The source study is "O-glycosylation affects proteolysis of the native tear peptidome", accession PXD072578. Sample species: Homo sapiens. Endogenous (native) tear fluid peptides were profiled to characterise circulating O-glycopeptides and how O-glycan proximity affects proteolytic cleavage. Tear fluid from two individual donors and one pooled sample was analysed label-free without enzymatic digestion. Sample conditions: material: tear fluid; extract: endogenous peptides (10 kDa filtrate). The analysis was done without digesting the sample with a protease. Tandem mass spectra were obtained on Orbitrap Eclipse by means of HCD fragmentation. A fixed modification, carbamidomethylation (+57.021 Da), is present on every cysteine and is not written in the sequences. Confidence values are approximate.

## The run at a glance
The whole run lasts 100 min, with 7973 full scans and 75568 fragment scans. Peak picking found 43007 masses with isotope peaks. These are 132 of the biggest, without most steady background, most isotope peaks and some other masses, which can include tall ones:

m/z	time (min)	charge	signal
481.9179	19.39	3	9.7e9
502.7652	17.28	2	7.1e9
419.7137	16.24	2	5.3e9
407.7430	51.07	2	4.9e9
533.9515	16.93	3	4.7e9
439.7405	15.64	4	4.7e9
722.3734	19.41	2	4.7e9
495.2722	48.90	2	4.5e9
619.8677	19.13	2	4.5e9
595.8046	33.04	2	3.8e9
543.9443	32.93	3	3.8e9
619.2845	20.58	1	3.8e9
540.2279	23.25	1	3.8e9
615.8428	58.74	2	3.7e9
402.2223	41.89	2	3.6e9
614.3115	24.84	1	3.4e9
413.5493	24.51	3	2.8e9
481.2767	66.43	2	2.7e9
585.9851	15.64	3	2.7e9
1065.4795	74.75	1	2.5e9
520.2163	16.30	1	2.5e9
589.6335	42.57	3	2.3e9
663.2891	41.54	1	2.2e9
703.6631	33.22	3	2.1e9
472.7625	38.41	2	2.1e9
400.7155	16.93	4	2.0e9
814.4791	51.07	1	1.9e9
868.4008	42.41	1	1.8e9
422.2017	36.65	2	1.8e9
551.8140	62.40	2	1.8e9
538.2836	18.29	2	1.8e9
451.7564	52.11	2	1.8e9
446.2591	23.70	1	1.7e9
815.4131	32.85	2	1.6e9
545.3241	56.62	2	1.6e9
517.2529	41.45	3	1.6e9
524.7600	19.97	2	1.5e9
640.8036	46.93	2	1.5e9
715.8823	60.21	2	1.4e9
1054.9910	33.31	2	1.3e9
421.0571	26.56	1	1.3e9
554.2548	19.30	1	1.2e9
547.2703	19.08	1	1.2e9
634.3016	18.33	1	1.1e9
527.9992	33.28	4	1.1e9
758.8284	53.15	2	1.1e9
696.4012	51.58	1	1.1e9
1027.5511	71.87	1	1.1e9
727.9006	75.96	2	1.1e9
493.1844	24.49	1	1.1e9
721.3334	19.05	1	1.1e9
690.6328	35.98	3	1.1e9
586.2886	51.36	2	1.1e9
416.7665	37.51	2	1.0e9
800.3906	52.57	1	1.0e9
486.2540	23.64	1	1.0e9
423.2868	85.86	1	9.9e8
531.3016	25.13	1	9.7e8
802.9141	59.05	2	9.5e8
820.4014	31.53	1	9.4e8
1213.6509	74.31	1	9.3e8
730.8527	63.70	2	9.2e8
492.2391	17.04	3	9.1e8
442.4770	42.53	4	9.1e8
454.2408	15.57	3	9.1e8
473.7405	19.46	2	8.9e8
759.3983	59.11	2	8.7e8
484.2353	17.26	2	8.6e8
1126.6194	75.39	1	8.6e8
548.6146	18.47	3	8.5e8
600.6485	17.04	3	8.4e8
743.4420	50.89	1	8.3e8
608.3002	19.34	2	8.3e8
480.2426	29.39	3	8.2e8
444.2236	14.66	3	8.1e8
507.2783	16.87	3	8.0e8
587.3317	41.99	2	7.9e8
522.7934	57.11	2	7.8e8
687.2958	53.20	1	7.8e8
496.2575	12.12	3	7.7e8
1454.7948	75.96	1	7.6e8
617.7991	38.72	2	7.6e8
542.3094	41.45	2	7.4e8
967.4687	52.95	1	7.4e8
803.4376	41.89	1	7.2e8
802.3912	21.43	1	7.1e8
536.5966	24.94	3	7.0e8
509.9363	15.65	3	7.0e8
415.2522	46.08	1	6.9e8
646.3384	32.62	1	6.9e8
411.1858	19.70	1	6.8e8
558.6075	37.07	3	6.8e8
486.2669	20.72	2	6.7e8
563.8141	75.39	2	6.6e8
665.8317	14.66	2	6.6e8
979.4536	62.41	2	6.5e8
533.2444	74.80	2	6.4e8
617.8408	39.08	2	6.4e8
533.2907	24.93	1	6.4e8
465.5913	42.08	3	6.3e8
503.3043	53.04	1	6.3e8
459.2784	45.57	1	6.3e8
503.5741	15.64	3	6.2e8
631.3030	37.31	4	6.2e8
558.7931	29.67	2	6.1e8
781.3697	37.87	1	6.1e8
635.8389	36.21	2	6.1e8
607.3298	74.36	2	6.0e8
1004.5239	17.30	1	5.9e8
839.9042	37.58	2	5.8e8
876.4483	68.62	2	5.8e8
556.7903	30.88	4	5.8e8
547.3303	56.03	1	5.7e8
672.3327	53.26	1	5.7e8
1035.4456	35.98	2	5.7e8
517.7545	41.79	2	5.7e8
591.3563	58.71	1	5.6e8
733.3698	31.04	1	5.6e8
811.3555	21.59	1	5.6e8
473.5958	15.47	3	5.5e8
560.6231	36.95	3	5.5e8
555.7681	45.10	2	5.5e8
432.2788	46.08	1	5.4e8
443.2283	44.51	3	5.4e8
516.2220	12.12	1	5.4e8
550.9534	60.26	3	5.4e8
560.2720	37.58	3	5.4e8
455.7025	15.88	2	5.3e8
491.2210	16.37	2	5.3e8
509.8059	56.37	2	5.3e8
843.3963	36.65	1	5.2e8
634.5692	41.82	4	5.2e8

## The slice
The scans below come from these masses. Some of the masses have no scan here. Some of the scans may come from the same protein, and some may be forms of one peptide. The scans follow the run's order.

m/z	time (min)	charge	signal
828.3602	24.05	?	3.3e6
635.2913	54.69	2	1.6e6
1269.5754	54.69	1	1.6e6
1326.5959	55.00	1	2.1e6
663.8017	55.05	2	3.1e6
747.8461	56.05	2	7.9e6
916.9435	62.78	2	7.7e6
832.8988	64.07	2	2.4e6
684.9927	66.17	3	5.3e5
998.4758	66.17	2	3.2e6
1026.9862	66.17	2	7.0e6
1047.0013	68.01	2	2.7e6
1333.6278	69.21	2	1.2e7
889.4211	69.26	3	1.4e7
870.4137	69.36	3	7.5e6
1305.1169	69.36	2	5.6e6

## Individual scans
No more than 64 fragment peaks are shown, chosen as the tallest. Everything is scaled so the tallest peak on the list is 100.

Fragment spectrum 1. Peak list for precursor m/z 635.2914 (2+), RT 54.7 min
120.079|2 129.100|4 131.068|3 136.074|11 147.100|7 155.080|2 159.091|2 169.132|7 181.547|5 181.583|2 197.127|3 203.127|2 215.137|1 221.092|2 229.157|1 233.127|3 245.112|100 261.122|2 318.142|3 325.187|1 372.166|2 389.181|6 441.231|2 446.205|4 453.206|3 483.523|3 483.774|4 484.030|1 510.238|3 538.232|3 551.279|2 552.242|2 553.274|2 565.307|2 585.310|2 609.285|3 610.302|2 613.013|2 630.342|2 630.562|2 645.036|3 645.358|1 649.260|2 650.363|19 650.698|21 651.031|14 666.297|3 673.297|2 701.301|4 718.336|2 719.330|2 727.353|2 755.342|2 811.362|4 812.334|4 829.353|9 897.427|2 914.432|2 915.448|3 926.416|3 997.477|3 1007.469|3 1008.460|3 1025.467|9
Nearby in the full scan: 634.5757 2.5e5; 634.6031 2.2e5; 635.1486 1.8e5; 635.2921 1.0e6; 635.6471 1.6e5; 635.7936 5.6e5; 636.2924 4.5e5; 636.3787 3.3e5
Assignment: YGYGPYQPVPE
Certainty: 0.90
Matched peaks:
120.079|2(none) 129.100|4(none) 131.068|3(none) 136.074|11(imm(Y)) 147.100|7(none) 155.080|2(int. GP) 159.091|2(none) 169.132|7(int. PV-28) 181.547|5(none) 181.583|2(none) 197.127|3(int. PV) 203.127|2(none) 215.137|1(none) 221.092|2(b(2)) 229.157|1(none) 233.127|3(int. PY-28) 245.112|100(y(2)) 261.122|2(int. PY) 318.142|3(int. YGP) 325.187|1(int. QPV) 372.166|2(none) 389.181|6(int. PYQ) 441.231|2(y(4)) 446.205|4(int. GPYQ) 453.206|3(none) 483.523|3(none) 483.774|4(none) 484.030|1(none) 510.238|3(a(5)) 538.232|3(b(5)) 551.279|2(y(5)-18) 552.242|2(none) 553.274|2(none) 565.307|2(none) 585.310|2(none) 609.285|3(none) 610.302|2(none) 613.013|2(none) 630.342|2(none) 630.562|2(none) 645.036|3(none) 645.358|1(none) 649.260|2(none) 650.363|19(none) 650.698|21(none) 651.031|14(none) 666.297|3(none) 673.297|2(a(6)) 701.301|4(b(6)) 718.336|2(none) 719.330|2(none) 727.353|2(none) 755.342|2(none) 811.362|4(none) 812.334|4(b(7)-17) 829.353|9(b(7)) 897.427|2(none) 914.432|2(none) 915.448|3(none) 926.416|3(b(8)) 997.477|3(a(9)) 1007.469|3(b(9)-18) 1008.460|3(b(9)-17) 1025.467|9(b(9))

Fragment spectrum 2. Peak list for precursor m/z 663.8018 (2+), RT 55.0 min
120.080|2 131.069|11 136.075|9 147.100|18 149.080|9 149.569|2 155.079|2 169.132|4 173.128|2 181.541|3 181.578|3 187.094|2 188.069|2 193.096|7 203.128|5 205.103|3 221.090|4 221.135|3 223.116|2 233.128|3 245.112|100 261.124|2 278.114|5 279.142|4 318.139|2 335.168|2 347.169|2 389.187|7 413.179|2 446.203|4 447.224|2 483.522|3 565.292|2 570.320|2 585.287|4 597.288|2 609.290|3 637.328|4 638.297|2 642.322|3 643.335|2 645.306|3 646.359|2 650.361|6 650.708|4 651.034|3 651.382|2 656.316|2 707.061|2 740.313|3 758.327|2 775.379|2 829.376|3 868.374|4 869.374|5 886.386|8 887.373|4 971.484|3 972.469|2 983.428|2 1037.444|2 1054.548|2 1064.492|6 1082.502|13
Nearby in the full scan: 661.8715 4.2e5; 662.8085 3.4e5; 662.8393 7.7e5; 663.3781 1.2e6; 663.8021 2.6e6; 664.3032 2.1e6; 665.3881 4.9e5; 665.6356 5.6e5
Against scan 1, this peptide measures about 57.02 Da heavier. The peaks in common include that scan's y(2). Moved by the same mass: that scan's b(2) to 278.114 (b(3) here), b(6) to 758.327 (b(7) here), b(7) to 886.386 (b(8) here), b(8) to 983.428 (b(9) here), b(9) to 1082.502 (b(10) here).
Assignment: GYGYGPYQPVPE
Certainty: 0.99
Matched peaks:
120.080|2(none) 131.069|11(none) 136.075|9(imm(Y)) 147.100|18(none) 149.080|9(none) 149.569|2(none) 155.079|2(none) 169.132|4(none) 173.128|2(none) 181.541|3(none) 181.578|3(none) 187.094|2(none) 188.069|2(none) 193.096|7(a(2)) 203.128|5(none) 205.103|3(none) 221.090|4(b(2)) 221.135|3(none) 223.116|2(none) 233.128|3(int. PY-28) 245.112|100(y(2)) 261.124|2(int. PY) 278.114|5(b(3)) 279.142|4(none) 318.139|2(none) 335.168|2(none) 347.169|2(none) 389.187|7(none) 413.179|2(none) 446.203|4(int. GPYQ) 447.224|2(none) 483.522|3(none) 565.292|2(none) 570.320|2(none) 585.287|4(none) 597.288|2(none) 609.290|3(none) 637.328|4(none) 638.297|2(none) 642.322|3(none) 643.335|2(none) 645.306|3(none) 646.359|2(none) 650.361|6(none) 650.708|4(none) 651.034|3(none) 651.382|2(none) 656.316|2(none) 707.061|2(none) 740.313|3(b(7)-18) 758.327|2(b(7)) 775.379|2(none) 829.376|3(none) 868.374|4(b(8)-18) 869.374|5(b(8)-18 13C) 886.386|8(b(8)) 887.373|4(none) 971.484|3(none) 972.469|2(none) 983.428|2(b(9)) 1037.444|2(none) 1054.548|2(none) 1064.492|6(b(10)-18) 1082.502|13(b(10))

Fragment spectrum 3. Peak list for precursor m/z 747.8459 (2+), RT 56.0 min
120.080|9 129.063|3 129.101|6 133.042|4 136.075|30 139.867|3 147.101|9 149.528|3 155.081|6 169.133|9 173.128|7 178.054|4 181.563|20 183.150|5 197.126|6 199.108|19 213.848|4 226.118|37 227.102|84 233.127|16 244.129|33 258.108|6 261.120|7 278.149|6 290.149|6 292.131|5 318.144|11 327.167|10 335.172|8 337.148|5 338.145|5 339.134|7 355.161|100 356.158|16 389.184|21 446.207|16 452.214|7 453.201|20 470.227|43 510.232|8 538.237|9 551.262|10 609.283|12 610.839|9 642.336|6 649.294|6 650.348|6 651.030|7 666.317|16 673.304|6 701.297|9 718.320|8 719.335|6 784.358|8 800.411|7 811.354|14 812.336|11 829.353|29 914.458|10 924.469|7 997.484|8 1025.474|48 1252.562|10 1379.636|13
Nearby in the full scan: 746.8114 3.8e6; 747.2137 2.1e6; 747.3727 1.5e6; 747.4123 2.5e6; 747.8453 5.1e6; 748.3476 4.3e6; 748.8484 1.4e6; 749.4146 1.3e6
Relative to scan 1, the neutral mass is about 225.11 Da heavier. The peaks in common include scan 1's b(5), b(6), b(7) and b(9). Moved by the same mass: scan 1's y(2) to 470.227 (y(4) here).
Assignment: YGYGPYQPVPEQP
Certainty: 0.99
Matched peaks:
120.080|9(none) 129.063|3(none) 129.101|6(none) 133.042|4(none) 136.075|30(imm(Y)) 139.867|3(none) 147.101|9(none) 149.528|3(none) 155.081|6(int. GP) 169.133|9(none) 173.128|7(none) 178.054|4(none) 181.563|20(none) 183.150|5(none) 197.126|6(none) 199.108|19(none) 213.848|4(none) 226.118|37(y(2)-18) 227.102|84(y(2)-17) 233.127|16(none) 244.129|33(y(2)) 258.108|6(int. EQ) 261.120|7(none) 278.149|6(none) 290.149|6(none) 292.131|5(int. YQ) 318.144|11(int. YGP) 327.167|10(none) 335.172|8(none) 337.148|5(none) 338.145|5(none) 339.134|7(none) 355.161|100(y(3)-18) 356.158|16(a(3)) 389.184|21(int. PYQ) 446.207|16(int. GPYQ) 452.214|7(y(4)-18) 453.201|20(y(4)-17) 470.227|43(y(4)) 510.232|8(none) 538.237|9(b(5)) 551.262|10(none) 609.283|12(none) 610.839|9(none) 642.336|6(none) 649.294|6(none) 650.348|6(none) 651.030|7(none) 666.317|16(none) 673.304|6(a(6)) 701.297|9(b(6)) 718.320|8(none) 719.335|6(none) 784.358|8(none) 800.411|7(none) 811.354|14(b(7)-18) 812.336|11(b(7)-17) 829.353|29(b(7)) 914.458|10(none) 924.469|7(none) 997.484|8(a(9)) 1025.474|48(b(9)) 1252.562|10(none) 1379.636|13(b(12))

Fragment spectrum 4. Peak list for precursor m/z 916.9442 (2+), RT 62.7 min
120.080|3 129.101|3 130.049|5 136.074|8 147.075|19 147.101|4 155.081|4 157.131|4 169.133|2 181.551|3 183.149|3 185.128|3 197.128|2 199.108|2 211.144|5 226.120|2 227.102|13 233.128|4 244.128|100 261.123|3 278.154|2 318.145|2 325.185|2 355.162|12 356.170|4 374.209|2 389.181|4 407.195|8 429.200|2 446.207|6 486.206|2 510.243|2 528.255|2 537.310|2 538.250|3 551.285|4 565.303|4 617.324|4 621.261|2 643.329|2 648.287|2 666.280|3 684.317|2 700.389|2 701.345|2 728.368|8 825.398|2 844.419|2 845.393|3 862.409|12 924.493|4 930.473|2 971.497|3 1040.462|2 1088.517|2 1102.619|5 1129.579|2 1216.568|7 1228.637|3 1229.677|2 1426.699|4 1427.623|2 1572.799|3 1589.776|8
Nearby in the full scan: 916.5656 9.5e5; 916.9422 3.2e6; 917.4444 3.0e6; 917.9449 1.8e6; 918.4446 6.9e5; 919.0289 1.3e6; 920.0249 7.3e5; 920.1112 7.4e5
Assignment: GYGPYQPVPEQPLYPQ
Certainty: 0.90
Matched peaks:
120.080|3(none) 129.101|3(none) 130.049|5(y(1)-17) 136.074|8(imm(Y)) 147.075|19(y(1)) 147.101|4(none) 155.081|4(int. GP) 157.131|4(none) 169.133|2(int. PV-28) 181.551|3(none) 183.149|3(int. PL-28) 185.128|3(none) 197.128|2(int. PV) 199.108|2(none) 211.144|5(int. PL) 226.120|2(y(2)-18) 227.102|13(y(2)-17) 233.128|4(int. PY-28) 244.128|100(y(2)) 261.123|3(int. PY) 278.154|2(none) 318.145|2(int. YGP) 325.185|2(int. QPV) 355.162|12(int. PEQ) 356.170|4(none) 374.209|2(int. PLY) 389.181|4(y(3)-18) 407.195|8(y(3)) 429.200|2(none) 446.207|6(int. GPYQ) 486.206|2(none) 510.243|2(none) 528.255|2(none) 537.310|2(none) 538.250|3(none) 551.285|4(int. PVPEQ) 565.303|4(none) 617.324|4(y(5)) 621.261|2(none) 643.329|2(none) 648.287|2(b(6)-18) 666.280|3(b(6)) 684.317|2(none) 700.389|2(none) 701.345|2(none) 728.368|8(y(6)-17) 825.398|2(none) 844.419|2(none) 845.393|3(b(8)-17) 862.409|12(b(8)) 924.493|4(none) 930.473|2(none) 971.497|3(y(8)) 1040.462|2(none) 1088.517|2(b(10)) 1102.619|5(none) 1129.579|2(none) 1216.568|7(b(11)) 1228.637|3(none) 1229.677|2(none) 1426.699|4(b(13)) 1427.623|2(none) 1572.799|3(none) 1589.776|8(b(14))

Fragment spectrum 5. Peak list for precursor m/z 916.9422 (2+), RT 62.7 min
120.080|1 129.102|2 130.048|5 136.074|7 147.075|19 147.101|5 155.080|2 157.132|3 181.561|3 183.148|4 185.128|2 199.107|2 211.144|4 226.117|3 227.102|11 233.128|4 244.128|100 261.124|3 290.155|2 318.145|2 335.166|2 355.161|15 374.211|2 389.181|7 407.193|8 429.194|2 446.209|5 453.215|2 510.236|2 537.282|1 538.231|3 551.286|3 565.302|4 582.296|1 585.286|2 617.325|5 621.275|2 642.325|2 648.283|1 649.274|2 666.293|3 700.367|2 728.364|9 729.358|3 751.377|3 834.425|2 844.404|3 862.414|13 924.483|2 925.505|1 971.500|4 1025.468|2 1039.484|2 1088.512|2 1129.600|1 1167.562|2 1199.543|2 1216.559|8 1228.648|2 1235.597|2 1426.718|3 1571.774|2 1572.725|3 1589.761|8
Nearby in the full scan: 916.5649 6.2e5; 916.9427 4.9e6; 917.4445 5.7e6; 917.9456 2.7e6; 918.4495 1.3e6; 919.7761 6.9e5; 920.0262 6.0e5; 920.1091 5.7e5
The same precursor as scan 4 and at about the same time. The peaks in common include scan 4's b(11), b(13), b(14), y(1), y(2), y(3), y(5) and y(8).
Assignment: GYGPYQPVPEQPLYPQ
Certainty: 0.99
Matched peaks:
120.080|1(none) 129.102|2(none) 130.048|5(y(1)-17) 136.074|7(imm(Y)) 147.075|19(y(1)) 147.101|5(none) 155.080|2(none) 157.132|3(none) 181.561|3(none) 183.148|4(int. PL-28) 185.128|2(none) 199.107|2(none) 211.144|4(int. PL) 226.117|3(y(2)-18) 227.102|11(y(2)-17) 233.128|4(int. PY-28) 244.128|100(y(2)) 261.124|3(int. PY) 290.155|2(none) 318.145|2(int. YGP) 335.166|2(none) 355.161|15(int. PEQ) 374.211|2(int. PLY) 389.181|7(y(3)-18) 407.193|8(y(3)) 429.194|2(none) 446.209|5(none) 453.215|2(none) 510.236|2(a(5)) 537.282|1(none) 538.231|3(b(5)) 551.286|3(int. PVPEQ) 565.302|4(int. PEQPL) 582.296|1(none) 585.286|2(none) 617.325|5(y(5)) 621.275|2(none) 642.325|2(none) 648.283|1(b(6)-18) 649.274|2(b(6)-17) 666.293|3(b(6)) 700.367|2(none) 728.364|9(y(6)-17) 729.358|3(none) 751.377|3(none) 834.425|2(none) 844.404|3(b(8)-18) 862.414|13(b(8)) 924.483|2(none) 925.505|1(none) 971.500|4(y(8)) 1025.468|2(none) 1039.484|2(none) 1088.512|2(b(10)) 1129.600|1(none) 1167.562|2(none) 1199.543|2(b(11)-17) 1216.559|8(b(11)) 1228.648|2(none) 1235.597|2(none) 1426.718|3(b(13)) 1571.774|2(b(14)-18) 1572.725|3(b(14)-17) 1589.761|8(b(14))

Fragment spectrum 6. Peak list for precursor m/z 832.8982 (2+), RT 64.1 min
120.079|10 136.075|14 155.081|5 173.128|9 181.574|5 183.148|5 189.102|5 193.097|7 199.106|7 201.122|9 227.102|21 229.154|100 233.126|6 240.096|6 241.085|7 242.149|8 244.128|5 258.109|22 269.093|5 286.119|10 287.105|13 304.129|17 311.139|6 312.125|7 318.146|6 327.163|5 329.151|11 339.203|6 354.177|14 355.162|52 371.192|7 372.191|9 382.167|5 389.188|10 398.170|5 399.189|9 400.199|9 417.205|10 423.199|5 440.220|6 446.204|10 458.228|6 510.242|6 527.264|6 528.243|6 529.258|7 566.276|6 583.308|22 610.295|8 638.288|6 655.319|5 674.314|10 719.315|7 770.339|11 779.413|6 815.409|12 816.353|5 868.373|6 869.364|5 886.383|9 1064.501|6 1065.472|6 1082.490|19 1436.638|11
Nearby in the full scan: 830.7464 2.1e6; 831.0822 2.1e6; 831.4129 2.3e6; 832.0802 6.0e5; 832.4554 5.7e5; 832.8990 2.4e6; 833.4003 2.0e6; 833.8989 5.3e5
Assignment: GYGYGPYQPVPEQPL
Certainty: 0.60
Also possible: something unlisted, 0.40
Matched peaks:
120.079|10(none) 136.075|14(imm(Y)) 155.081|5(none) 173.128|9(none) 181.574|5(none) 183.148|5(none) 189.102|5(none) 193.097|7(a(2)) 199.106|7(none) 201.122|9(none) 227.102|21(none) 229.154|100(y(2)) 233.126|6(none) 240.096|6(none) 241.085|7(none) 242.149|8(none) 244.128|5(none) 258.109|22(none) 269.093|5(none) 286.119|10(none) 287.105|13(none) 304.129|17(none) 311.139|6(none) 312.125|7(none) 318.146|6(int. YGP) 327.163|5(none) 329.151|11(none) 339.203|6(y(3)-18) 354.177|14(none) 355.162|52(int. PEQ) 371.192|7(none) 372.191|9(none) 382.167|5(none) 389.188|10(none) 398.170|5(none) 399.189|9(none) 400.199|9(none) 417.205|10(none) 423.199|5(none) 440.220|6(none) 446.204|10(int. GPYQ) 458.228|6(none) 510.242|6(none) 527.264|6(none) 528.243|6(none) 529.258|7(none) 566.276|6(y(5)-17) 583.308|22(y(5)) 610.295|8(none) 638.288|6(none) 655.319|5(none) 674.314|10(none) 719.315|7(none) 770.339|11(none) 779.413|6(none) 815.409|12(none) 816.353|5(none) 868.373|6(none) 869.364|5(none) 886.383|9(none) 1064.501|6(none) 1065.472|6(b(10)-17) 1082.490|19(b(10)) 1436.638|11(b(13))

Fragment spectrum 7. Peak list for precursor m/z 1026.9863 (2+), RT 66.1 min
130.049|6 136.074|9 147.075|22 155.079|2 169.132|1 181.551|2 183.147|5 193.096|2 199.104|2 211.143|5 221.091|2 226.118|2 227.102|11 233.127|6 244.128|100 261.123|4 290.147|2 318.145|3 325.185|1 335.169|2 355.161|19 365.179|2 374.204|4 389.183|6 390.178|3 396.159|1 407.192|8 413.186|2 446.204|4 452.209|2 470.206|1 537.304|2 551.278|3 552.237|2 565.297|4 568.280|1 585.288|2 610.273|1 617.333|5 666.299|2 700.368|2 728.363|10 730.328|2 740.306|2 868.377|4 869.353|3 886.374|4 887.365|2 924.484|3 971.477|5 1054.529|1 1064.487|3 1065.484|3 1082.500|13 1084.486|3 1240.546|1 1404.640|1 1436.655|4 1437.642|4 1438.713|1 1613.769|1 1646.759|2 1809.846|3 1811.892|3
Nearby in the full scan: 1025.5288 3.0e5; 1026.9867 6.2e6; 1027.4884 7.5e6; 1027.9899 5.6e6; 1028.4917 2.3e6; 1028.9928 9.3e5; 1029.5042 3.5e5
Compared with scan 4, the neutral mass is about 220.08 Da heavier. The peaks in common include that scan's y(1), y(2), y(3), y(5) and y(8). Shifted by that mass: that scan's b(6) to 886.374 (b(8) here), b(8) to 1082.500 (b(10) here), b(11) to 1436.655 (b(13) here), b(13) to 1646.759 (b(15) here), b(14) to 1809.846 (b(16) here).
Assignment: GYGYGPYQPVPEQPLYPQ
Certainty: 0.90
Matched peaks:
130.049|6(y(1)-17) 136.074|9(imm(Y)) 147.075|22(y(1)) 155.079|2(int. GP) 169.132|1(none) 181.551|2(none) 183.147|5(int. PL-28) 193.096|2(a(2)) 199.104|2(none) 211.143|5(int. PL) 221.091|2(b(2)) 226.118|2(y(2)-18) 227.102|11(y(2)-17) 233.127|6(int. PY-28) 244.128|100(y(2)) 261.123|4(int. PY) 290.147|2(none) 318.145|3(int. YGP) 325.185|1(int. QPV) 335.169|2(none) 355.161|19(int. PEQ) 365.179|2(none) 374.204|4(int. PLY) 389.183|6(y(3)-18) 390.178|3(none) 396.159|1(none) 407.192|8(y(3)) 413.186|2(none) 446.204|4(int. GPYQ) 452.209|2(int. PEQP) 470.206|1(none) 537.304|2(none) 551.278|3(int. PVPEQ) 552.237|2(none) 565.297|4(int. PEQPL) 568.280|1(none) 585.288|2(none) 610.273|1(none) 617.333|5(y(5)) 666.299|2(none) 700.368|2(none) 728.363|10(y(6)-17) 730.328|2(none) 740.306|2(b(7)-18) 868.377|4(b(8)-18) 869.353|3(b(8)-17) 886.374|4(b(8)) 887.365|2(none) 924.484|3(none) 971.477|5(y(8)) 1054.529|1(none) 1064.487|3(b(10)-18) 1065.484|3(b(10)-17) 1082.500|13(b(10)) 1084.486|3(none) 1240.546|1(none) 1404.640|1(none) 1436.655|4(b(13)) 1437.642|4(none) 1438.713|1(none) 1613.769|1(none) 1646.759|2(b(15)) 1809.846|3(b(16)) 1811.892|3(none)

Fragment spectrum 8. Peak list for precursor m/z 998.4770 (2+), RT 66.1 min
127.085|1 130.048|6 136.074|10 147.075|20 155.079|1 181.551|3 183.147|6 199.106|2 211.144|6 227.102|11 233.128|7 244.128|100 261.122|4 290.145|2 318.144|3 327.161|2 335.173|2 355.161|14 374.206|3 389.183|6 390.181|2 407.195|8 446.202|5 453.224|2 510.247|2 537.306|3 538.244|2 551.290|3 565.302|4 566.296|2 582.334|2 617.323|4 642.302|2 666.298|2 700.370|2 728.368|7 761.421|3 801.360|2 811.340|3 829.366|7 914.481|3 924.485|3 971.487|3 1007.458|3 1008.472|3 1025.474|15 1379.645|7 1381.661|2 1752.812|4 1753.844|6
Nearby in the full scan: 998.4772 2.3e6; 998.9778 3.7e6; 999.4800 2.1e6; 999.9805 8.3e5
Relative to scan 7, this peptide measures about 57.02 Da lighter. Recurring here: scan 7's y(1), y(2), y(3), y(5) and y(8). Shifted by that mass: that scan's b(8) to 829.366 (b(7) here), b(10) to 1025.474 (b(9) here), b(13) to 1379.645 (b(12) here), b(16) to 1752.812 (b(15) here).
Assignment: YGYGPYQPVPEQPLYPQ
Certainty: 0.90
Matched peaks:
127.085|1(none) 130.048|6(y(1)-17) 136.074|10(imm(Y)) 147.075|20(y(1)) 155.079|1(none) 181.551|3(none) 183.147|6(none) 199.106|2(none) 211.144|6(int. PL) 227.102|11(y(2)-17) 233.128|7(int. PY-28) 244.128|100(y(2)) 261.122|4(int. PY) 290.145|2(none) 318.144|3(int. YGP) 327.161|2(none) 335.173|2(none) 355.161|14(int. PEQ) 374.206|3(int. PLY) 389.183|6(y(3)-18) 390.181|2(none) 407.195|8(y(3)) 446.202|5(int. GPYQ) 453.224|2(none) 510.247|2(none) 537.306|3(none) 538.244|2(none) 551.290|3(none) 565.302|4(int. PEQPL) 566.296|2(none) 582.334|2(none) 617.323|4(y(5)) 642.302|2(none) 666.298|2(none) 700.370|2(none) 728.368|7(y(6)-17) 761.421|3(none) 801.360|2(a(7)) 811.340|3(b(7)-18) 829.366|7(b(7)) 914.481|3(none) 924.485|3(none) 971.487|3(y(8)) 1007.458|3(b(9)-18) 1008.472|3(none) 1025.474|15(b(9)) 1379.645|7(b(12)) 1381.661|2(none) 1752.812|4(b(15)) 1753.844|6(none)

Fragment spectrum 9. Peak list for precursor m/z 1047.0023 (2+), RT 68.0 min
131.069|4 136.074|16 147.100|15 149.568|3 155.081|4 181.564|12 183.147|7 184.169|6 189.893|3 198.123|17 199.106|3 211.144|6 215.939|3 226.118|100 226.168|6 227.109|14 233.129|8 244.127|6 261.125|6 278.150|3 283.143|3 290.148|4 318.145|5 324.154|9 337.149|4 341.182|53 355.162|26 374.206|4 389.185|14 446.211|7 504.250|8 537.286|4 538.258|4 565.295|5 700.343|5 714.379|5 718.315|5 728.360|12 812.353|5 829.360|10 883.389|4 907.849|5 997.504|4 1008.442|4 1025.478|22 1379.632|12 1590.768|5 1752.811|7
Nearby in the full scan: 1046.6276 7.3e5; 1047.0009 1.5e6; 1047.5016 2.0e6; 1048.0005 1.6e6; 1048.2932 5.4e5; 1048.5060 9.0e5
Compared with scan 8, this peptide measures about 97.05 Da heavier. Shared peaks include that scan's b(7), b(9), b(12) and b(15). Moved by the same mass: that scan's y(1) to 244.127 (y(2) here), y(2) to 341.182 (y(3) here), y(3) to 504.250 (y(4) here), y(5) to 714.379 (y(6) here).
Assignment: YGYGPYQPVPEQPLYPQP
Certainty: 0.90
Matched peaks:
131.069|4(none) 136.074|16(imm(Y)) 147.100|15(none) 149.568|3(none) 155.081|4(none) 181.564|12(none) 183.147|7(none) 184.169|6(none) 189.893|3(none) 198.123|17(none) 199.106|3(none) 211.144|6(none) 215.939|3(none) 226.118|100(y(2)-18) 226.168|6(none) 227.109|14(none) 233.129|8(none) 244.127|6(y(2)) 261.125|6(none) 278.150|3(none) 283.143|3(none) 290.148|4(none) 318.145|5(int. YGP) 324.154|9(y(3)-17) 337.149|4(int. PEQ-18) 341.182|53(y(3)) 355.162|26(int. PEQ) 374.206|4(int. PLY) 389.185|14(int. PYQ) 446.211|7(none) 504.250|8(y(4)) 537.286|4(none) 538.258|4(none) 565.295|5(none) 700.343|5(none) 714.379|5(y(6)) 718.315|5(none) 728.360|12(int. PEQPLY) 812.353|5(none) 829.360|10(b(7)) 883.389|4(none) 907.849|5(none) 997.504|4(none) 1008.442|4(b(9)-17) 1025.478|22(b(9)) 1379.632|12(b(12)) 1590.768|5(none) 1752.811|7(b(15))

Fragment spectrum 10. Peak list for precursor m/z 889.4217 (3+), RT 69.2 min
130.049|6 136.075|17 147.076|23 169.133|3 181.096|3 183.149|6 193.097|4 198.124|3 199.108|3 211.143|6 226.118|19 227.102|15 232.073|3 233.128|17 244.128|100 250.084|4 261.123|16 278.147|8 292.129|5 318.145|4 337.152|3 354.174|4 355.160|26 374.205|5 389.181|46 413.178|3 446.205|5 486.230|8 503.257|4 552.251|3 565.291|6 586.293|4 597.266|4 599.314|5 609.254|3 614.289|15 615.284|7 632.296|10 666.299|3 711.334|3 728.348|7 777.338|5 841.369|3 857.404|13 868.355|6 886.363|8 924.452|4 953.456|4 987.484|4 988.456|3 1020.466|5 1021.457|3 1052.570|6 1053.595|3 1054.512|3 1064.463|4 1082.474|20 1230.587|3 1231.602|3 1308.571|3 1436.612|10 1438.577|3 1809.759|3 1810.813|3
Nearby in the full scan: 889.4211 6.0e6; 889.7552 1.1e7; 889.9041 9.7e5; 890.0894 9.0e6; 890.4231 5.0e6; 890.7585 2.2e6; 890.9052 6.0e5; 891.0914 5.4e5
Relative to scan 7, this peptide measures about 613.29 Da heavier. Recurring here: scan 7's b(8), y(1) and y(2). Shifted by that mass: scan 7's y(3) to 1020.466 (y(8) here).
Assignment: GYGYGPYQPVPEQPLYPQPYQPQ
Certainty: 0.90
Matched peaks:
130.049|6(y(1)-17) 136.075|17(imm(Y)) 147.076|23(y(1)) 169.133|3(none) 181.096|3(none) 183.149|6(int. PL-28) 193.097|4(a(2)) 198.124|3(none) 199.108|3(none) 211.143|6(int. PL) 226.118|19(y(2)-18) 227.102|15(y(2)-17) 232.073|3(none) 233.128|17(int. PY-28) 244.128|100(y(2)) 250.084|4(none) 261.123|16(int. PY) 278.147|8(none) 292.129|5(none) 318.145|4(none) 337.152|3(none) 354.174|4(y(3)-18) 355.160|26(y(3)-17) 374.205|5(int. PLY) 389.181|46(none) 413.178|3(none) 446.205|5(none) 486.230|8(int. PYQP) 503.257|4(none) 552.251|3(none) 565.291|6(int. PEQPL) 586.293|4(none) 597.266|4(none) 599.314|5(int. PLYPQ) 609.254|3(none) 614.289|15(int. PQPYQ) 615.284|7(none) 632.296|10(y(5)) 666.299|3(none) 711.334|3(int. PQPYQP) 728.348|7(int. PEQPLY) 777.338|5(none) 841.369|3(none) 857.404|13(y(7)) 868.355|6(b(8)-18) 886.363|8(b(8)) 924.452|4(none) 953.456|4(none) 987.484|4(none) 988.456|3(none) 1020.466|5(y(8)) 1021.457|3(none) 1052.570|6(none) 1053.595|3(none) 1054.512|3(none) 1064.463|4(b(10)-18) 1082.474|20(b(10)) 1230.587|3(none) 1231.602|3(none) 1308.571|3(b(12)) 1436.612|10(none) 1438.577|3(none) 1809.759|3(none) 1810.813|3(none)

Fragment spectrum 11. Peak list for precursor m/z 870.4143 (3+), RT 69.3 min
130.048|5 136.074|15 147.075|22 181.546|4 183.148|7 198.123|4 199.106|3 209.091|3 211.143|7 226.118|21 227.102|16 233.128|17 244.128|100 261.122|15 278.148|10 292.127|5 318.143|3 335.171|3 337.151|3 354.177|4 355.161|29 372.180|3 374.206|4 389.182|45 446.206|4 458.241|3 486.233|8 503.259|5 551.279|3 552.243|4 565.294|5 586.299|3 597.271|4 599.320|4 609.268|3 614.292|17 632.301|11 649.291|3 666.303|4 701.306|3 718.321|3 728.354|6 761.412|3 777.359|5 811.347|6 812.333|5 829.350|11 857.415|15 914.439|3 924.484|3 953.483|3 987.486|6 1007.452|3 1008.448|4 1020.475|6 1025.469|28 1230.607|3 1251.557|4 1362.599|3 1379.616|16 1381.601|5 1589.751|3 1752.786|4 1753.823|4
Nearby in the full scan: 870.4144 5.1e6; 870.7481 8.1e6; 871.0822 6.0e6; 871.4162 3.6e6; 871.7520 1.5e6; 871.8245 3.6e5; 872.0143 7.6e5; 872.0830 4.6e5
Compared with scan 10, this peptide measures about 57.02 Da lighter. Recurring here: that scan's y(1), y(2), y(5), y(7) and y(8). Moved by the same mass: scan 10's b(8) to 829.350 (b(7) here), b(10) to 1025.469 (b(9) here), b(12) to 1251.557 (b(11) here).
Assignment: YGYGPYQPVPEQPLYPQPYQPQ
Certainty: 0.90
Matched peaks:
130.048|5(y(1)-17) 136.074|15(imm(Y)) 147.075|22(y(1)) 181.546|4(none) 183.148|7(int. PL-28) 198.123|4(none) 199.106|3(none) 209.091|3(none) 211.143|7(int. PL) 226.118|21(y(2)-18) 227.102|16(y(2)-17) 233.128|17(int. PY-28) 244.128|100(y(2)) 261.122|15(int. PY) 278.148|10(none) 292.127|5(int. YQ) 318.143|3(int. YGP) 335.171|3(none) 337.151|3(none) 354.177|4(y(3)-18) 355.161|29(y(3)-17) 372.180|3(none) 374.206|4(int. PLY) 389.182|45(int. PYQ) 446.206|4(none) 458.241|3(none) 486.233|8(int. PYQP) 503.259|5(none) 551.279|3(int. PVPEQ) 552.243|4(none) 565.294|5(int. PEQPL) 586.299|3(none) 597.271|4(none) 599.320|4(int. PLYPQ) 609.268|3(none) 614.292|17(int. PQPYQ) 632.301|11(y(5)) 649.291|3(none) 666.303|4(none) 701.306|3(none) 718.321|3(none) 728.354|6(int. PEQPLY) 761.412|3(none) 777.359|5(none) 811.347|6(b(7)-18) 812.333|5(b(7)-17) 829.350|11(b(7)) 857.415|15(y(7)) 914.439|3(none) 924.484|3(none) 953.483|3(none) 987.486|6(none) 1007.452|3(b(9)-18) 1008.448|4(b(9)-17) 1020.475|6(y(8)) 1025.469|28(b(9)) 1230.607|3(y(10)) 1251.557|4(b(11)) 1362.599|3(b(12)-17) 1379.616|16(b(12)) 1381.601|5(none) 1589.751|3(b(14)) 1752.786|4(none) 1753.823|4(none)

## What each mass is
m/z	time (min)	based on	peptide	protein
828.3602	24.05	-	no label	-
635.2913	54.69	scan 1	YGYGPYQPVPE	STATH
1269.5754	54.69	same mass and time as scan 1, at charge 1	YGYGPYQPVPE	STATH
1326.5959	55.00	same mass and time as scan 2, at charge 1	GYGYGPYQPVPE	STATH
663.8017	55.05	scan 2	GYGYGPYQPVPE	STATH
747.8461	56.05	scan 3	YGYGPYQPVPEQP	STATH
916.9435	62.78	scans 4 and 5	GYGPYQPVPEQPLYPQ	STATH
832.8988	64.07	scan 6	GYGYGPYQPVPEQPL (uncertain)	STATH, if the peptide is right
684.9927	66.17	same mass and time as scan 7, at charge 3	GYGYGPYQPVPEQPLYPQ	STATH
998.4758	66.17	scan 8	YGYGPYQPVPEQPLYPQ	STATH
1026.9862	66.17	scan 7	GYGYGPYQPVPEQPLYPQ	STATH
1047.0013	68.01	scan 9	YGYGPYQPVPEQPLYPQP	STATH
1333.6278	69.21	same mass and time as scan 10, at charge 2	GYGYGPYQPVPEQPLYPQPYQPQ	STATH
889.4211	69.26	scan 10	GYGYGPYQPVPEQPLYPQPYQPQ	STATH
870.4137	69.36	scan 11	YGYGPYQPVPEQPLYPQPYQPQ	STATH
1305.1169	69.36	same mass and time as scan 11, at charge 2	YGYGPYQPVPEQPLYPQPYQPQ	STATH

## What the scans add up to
- Scans 1, 2, 3, 4, 5, 7, 8, 9, 10 and 11: 9 peptides of Statherin (STATH, P02808). These scans cover residues 34-56 of its 62 residues. Scan 6 may belong here too.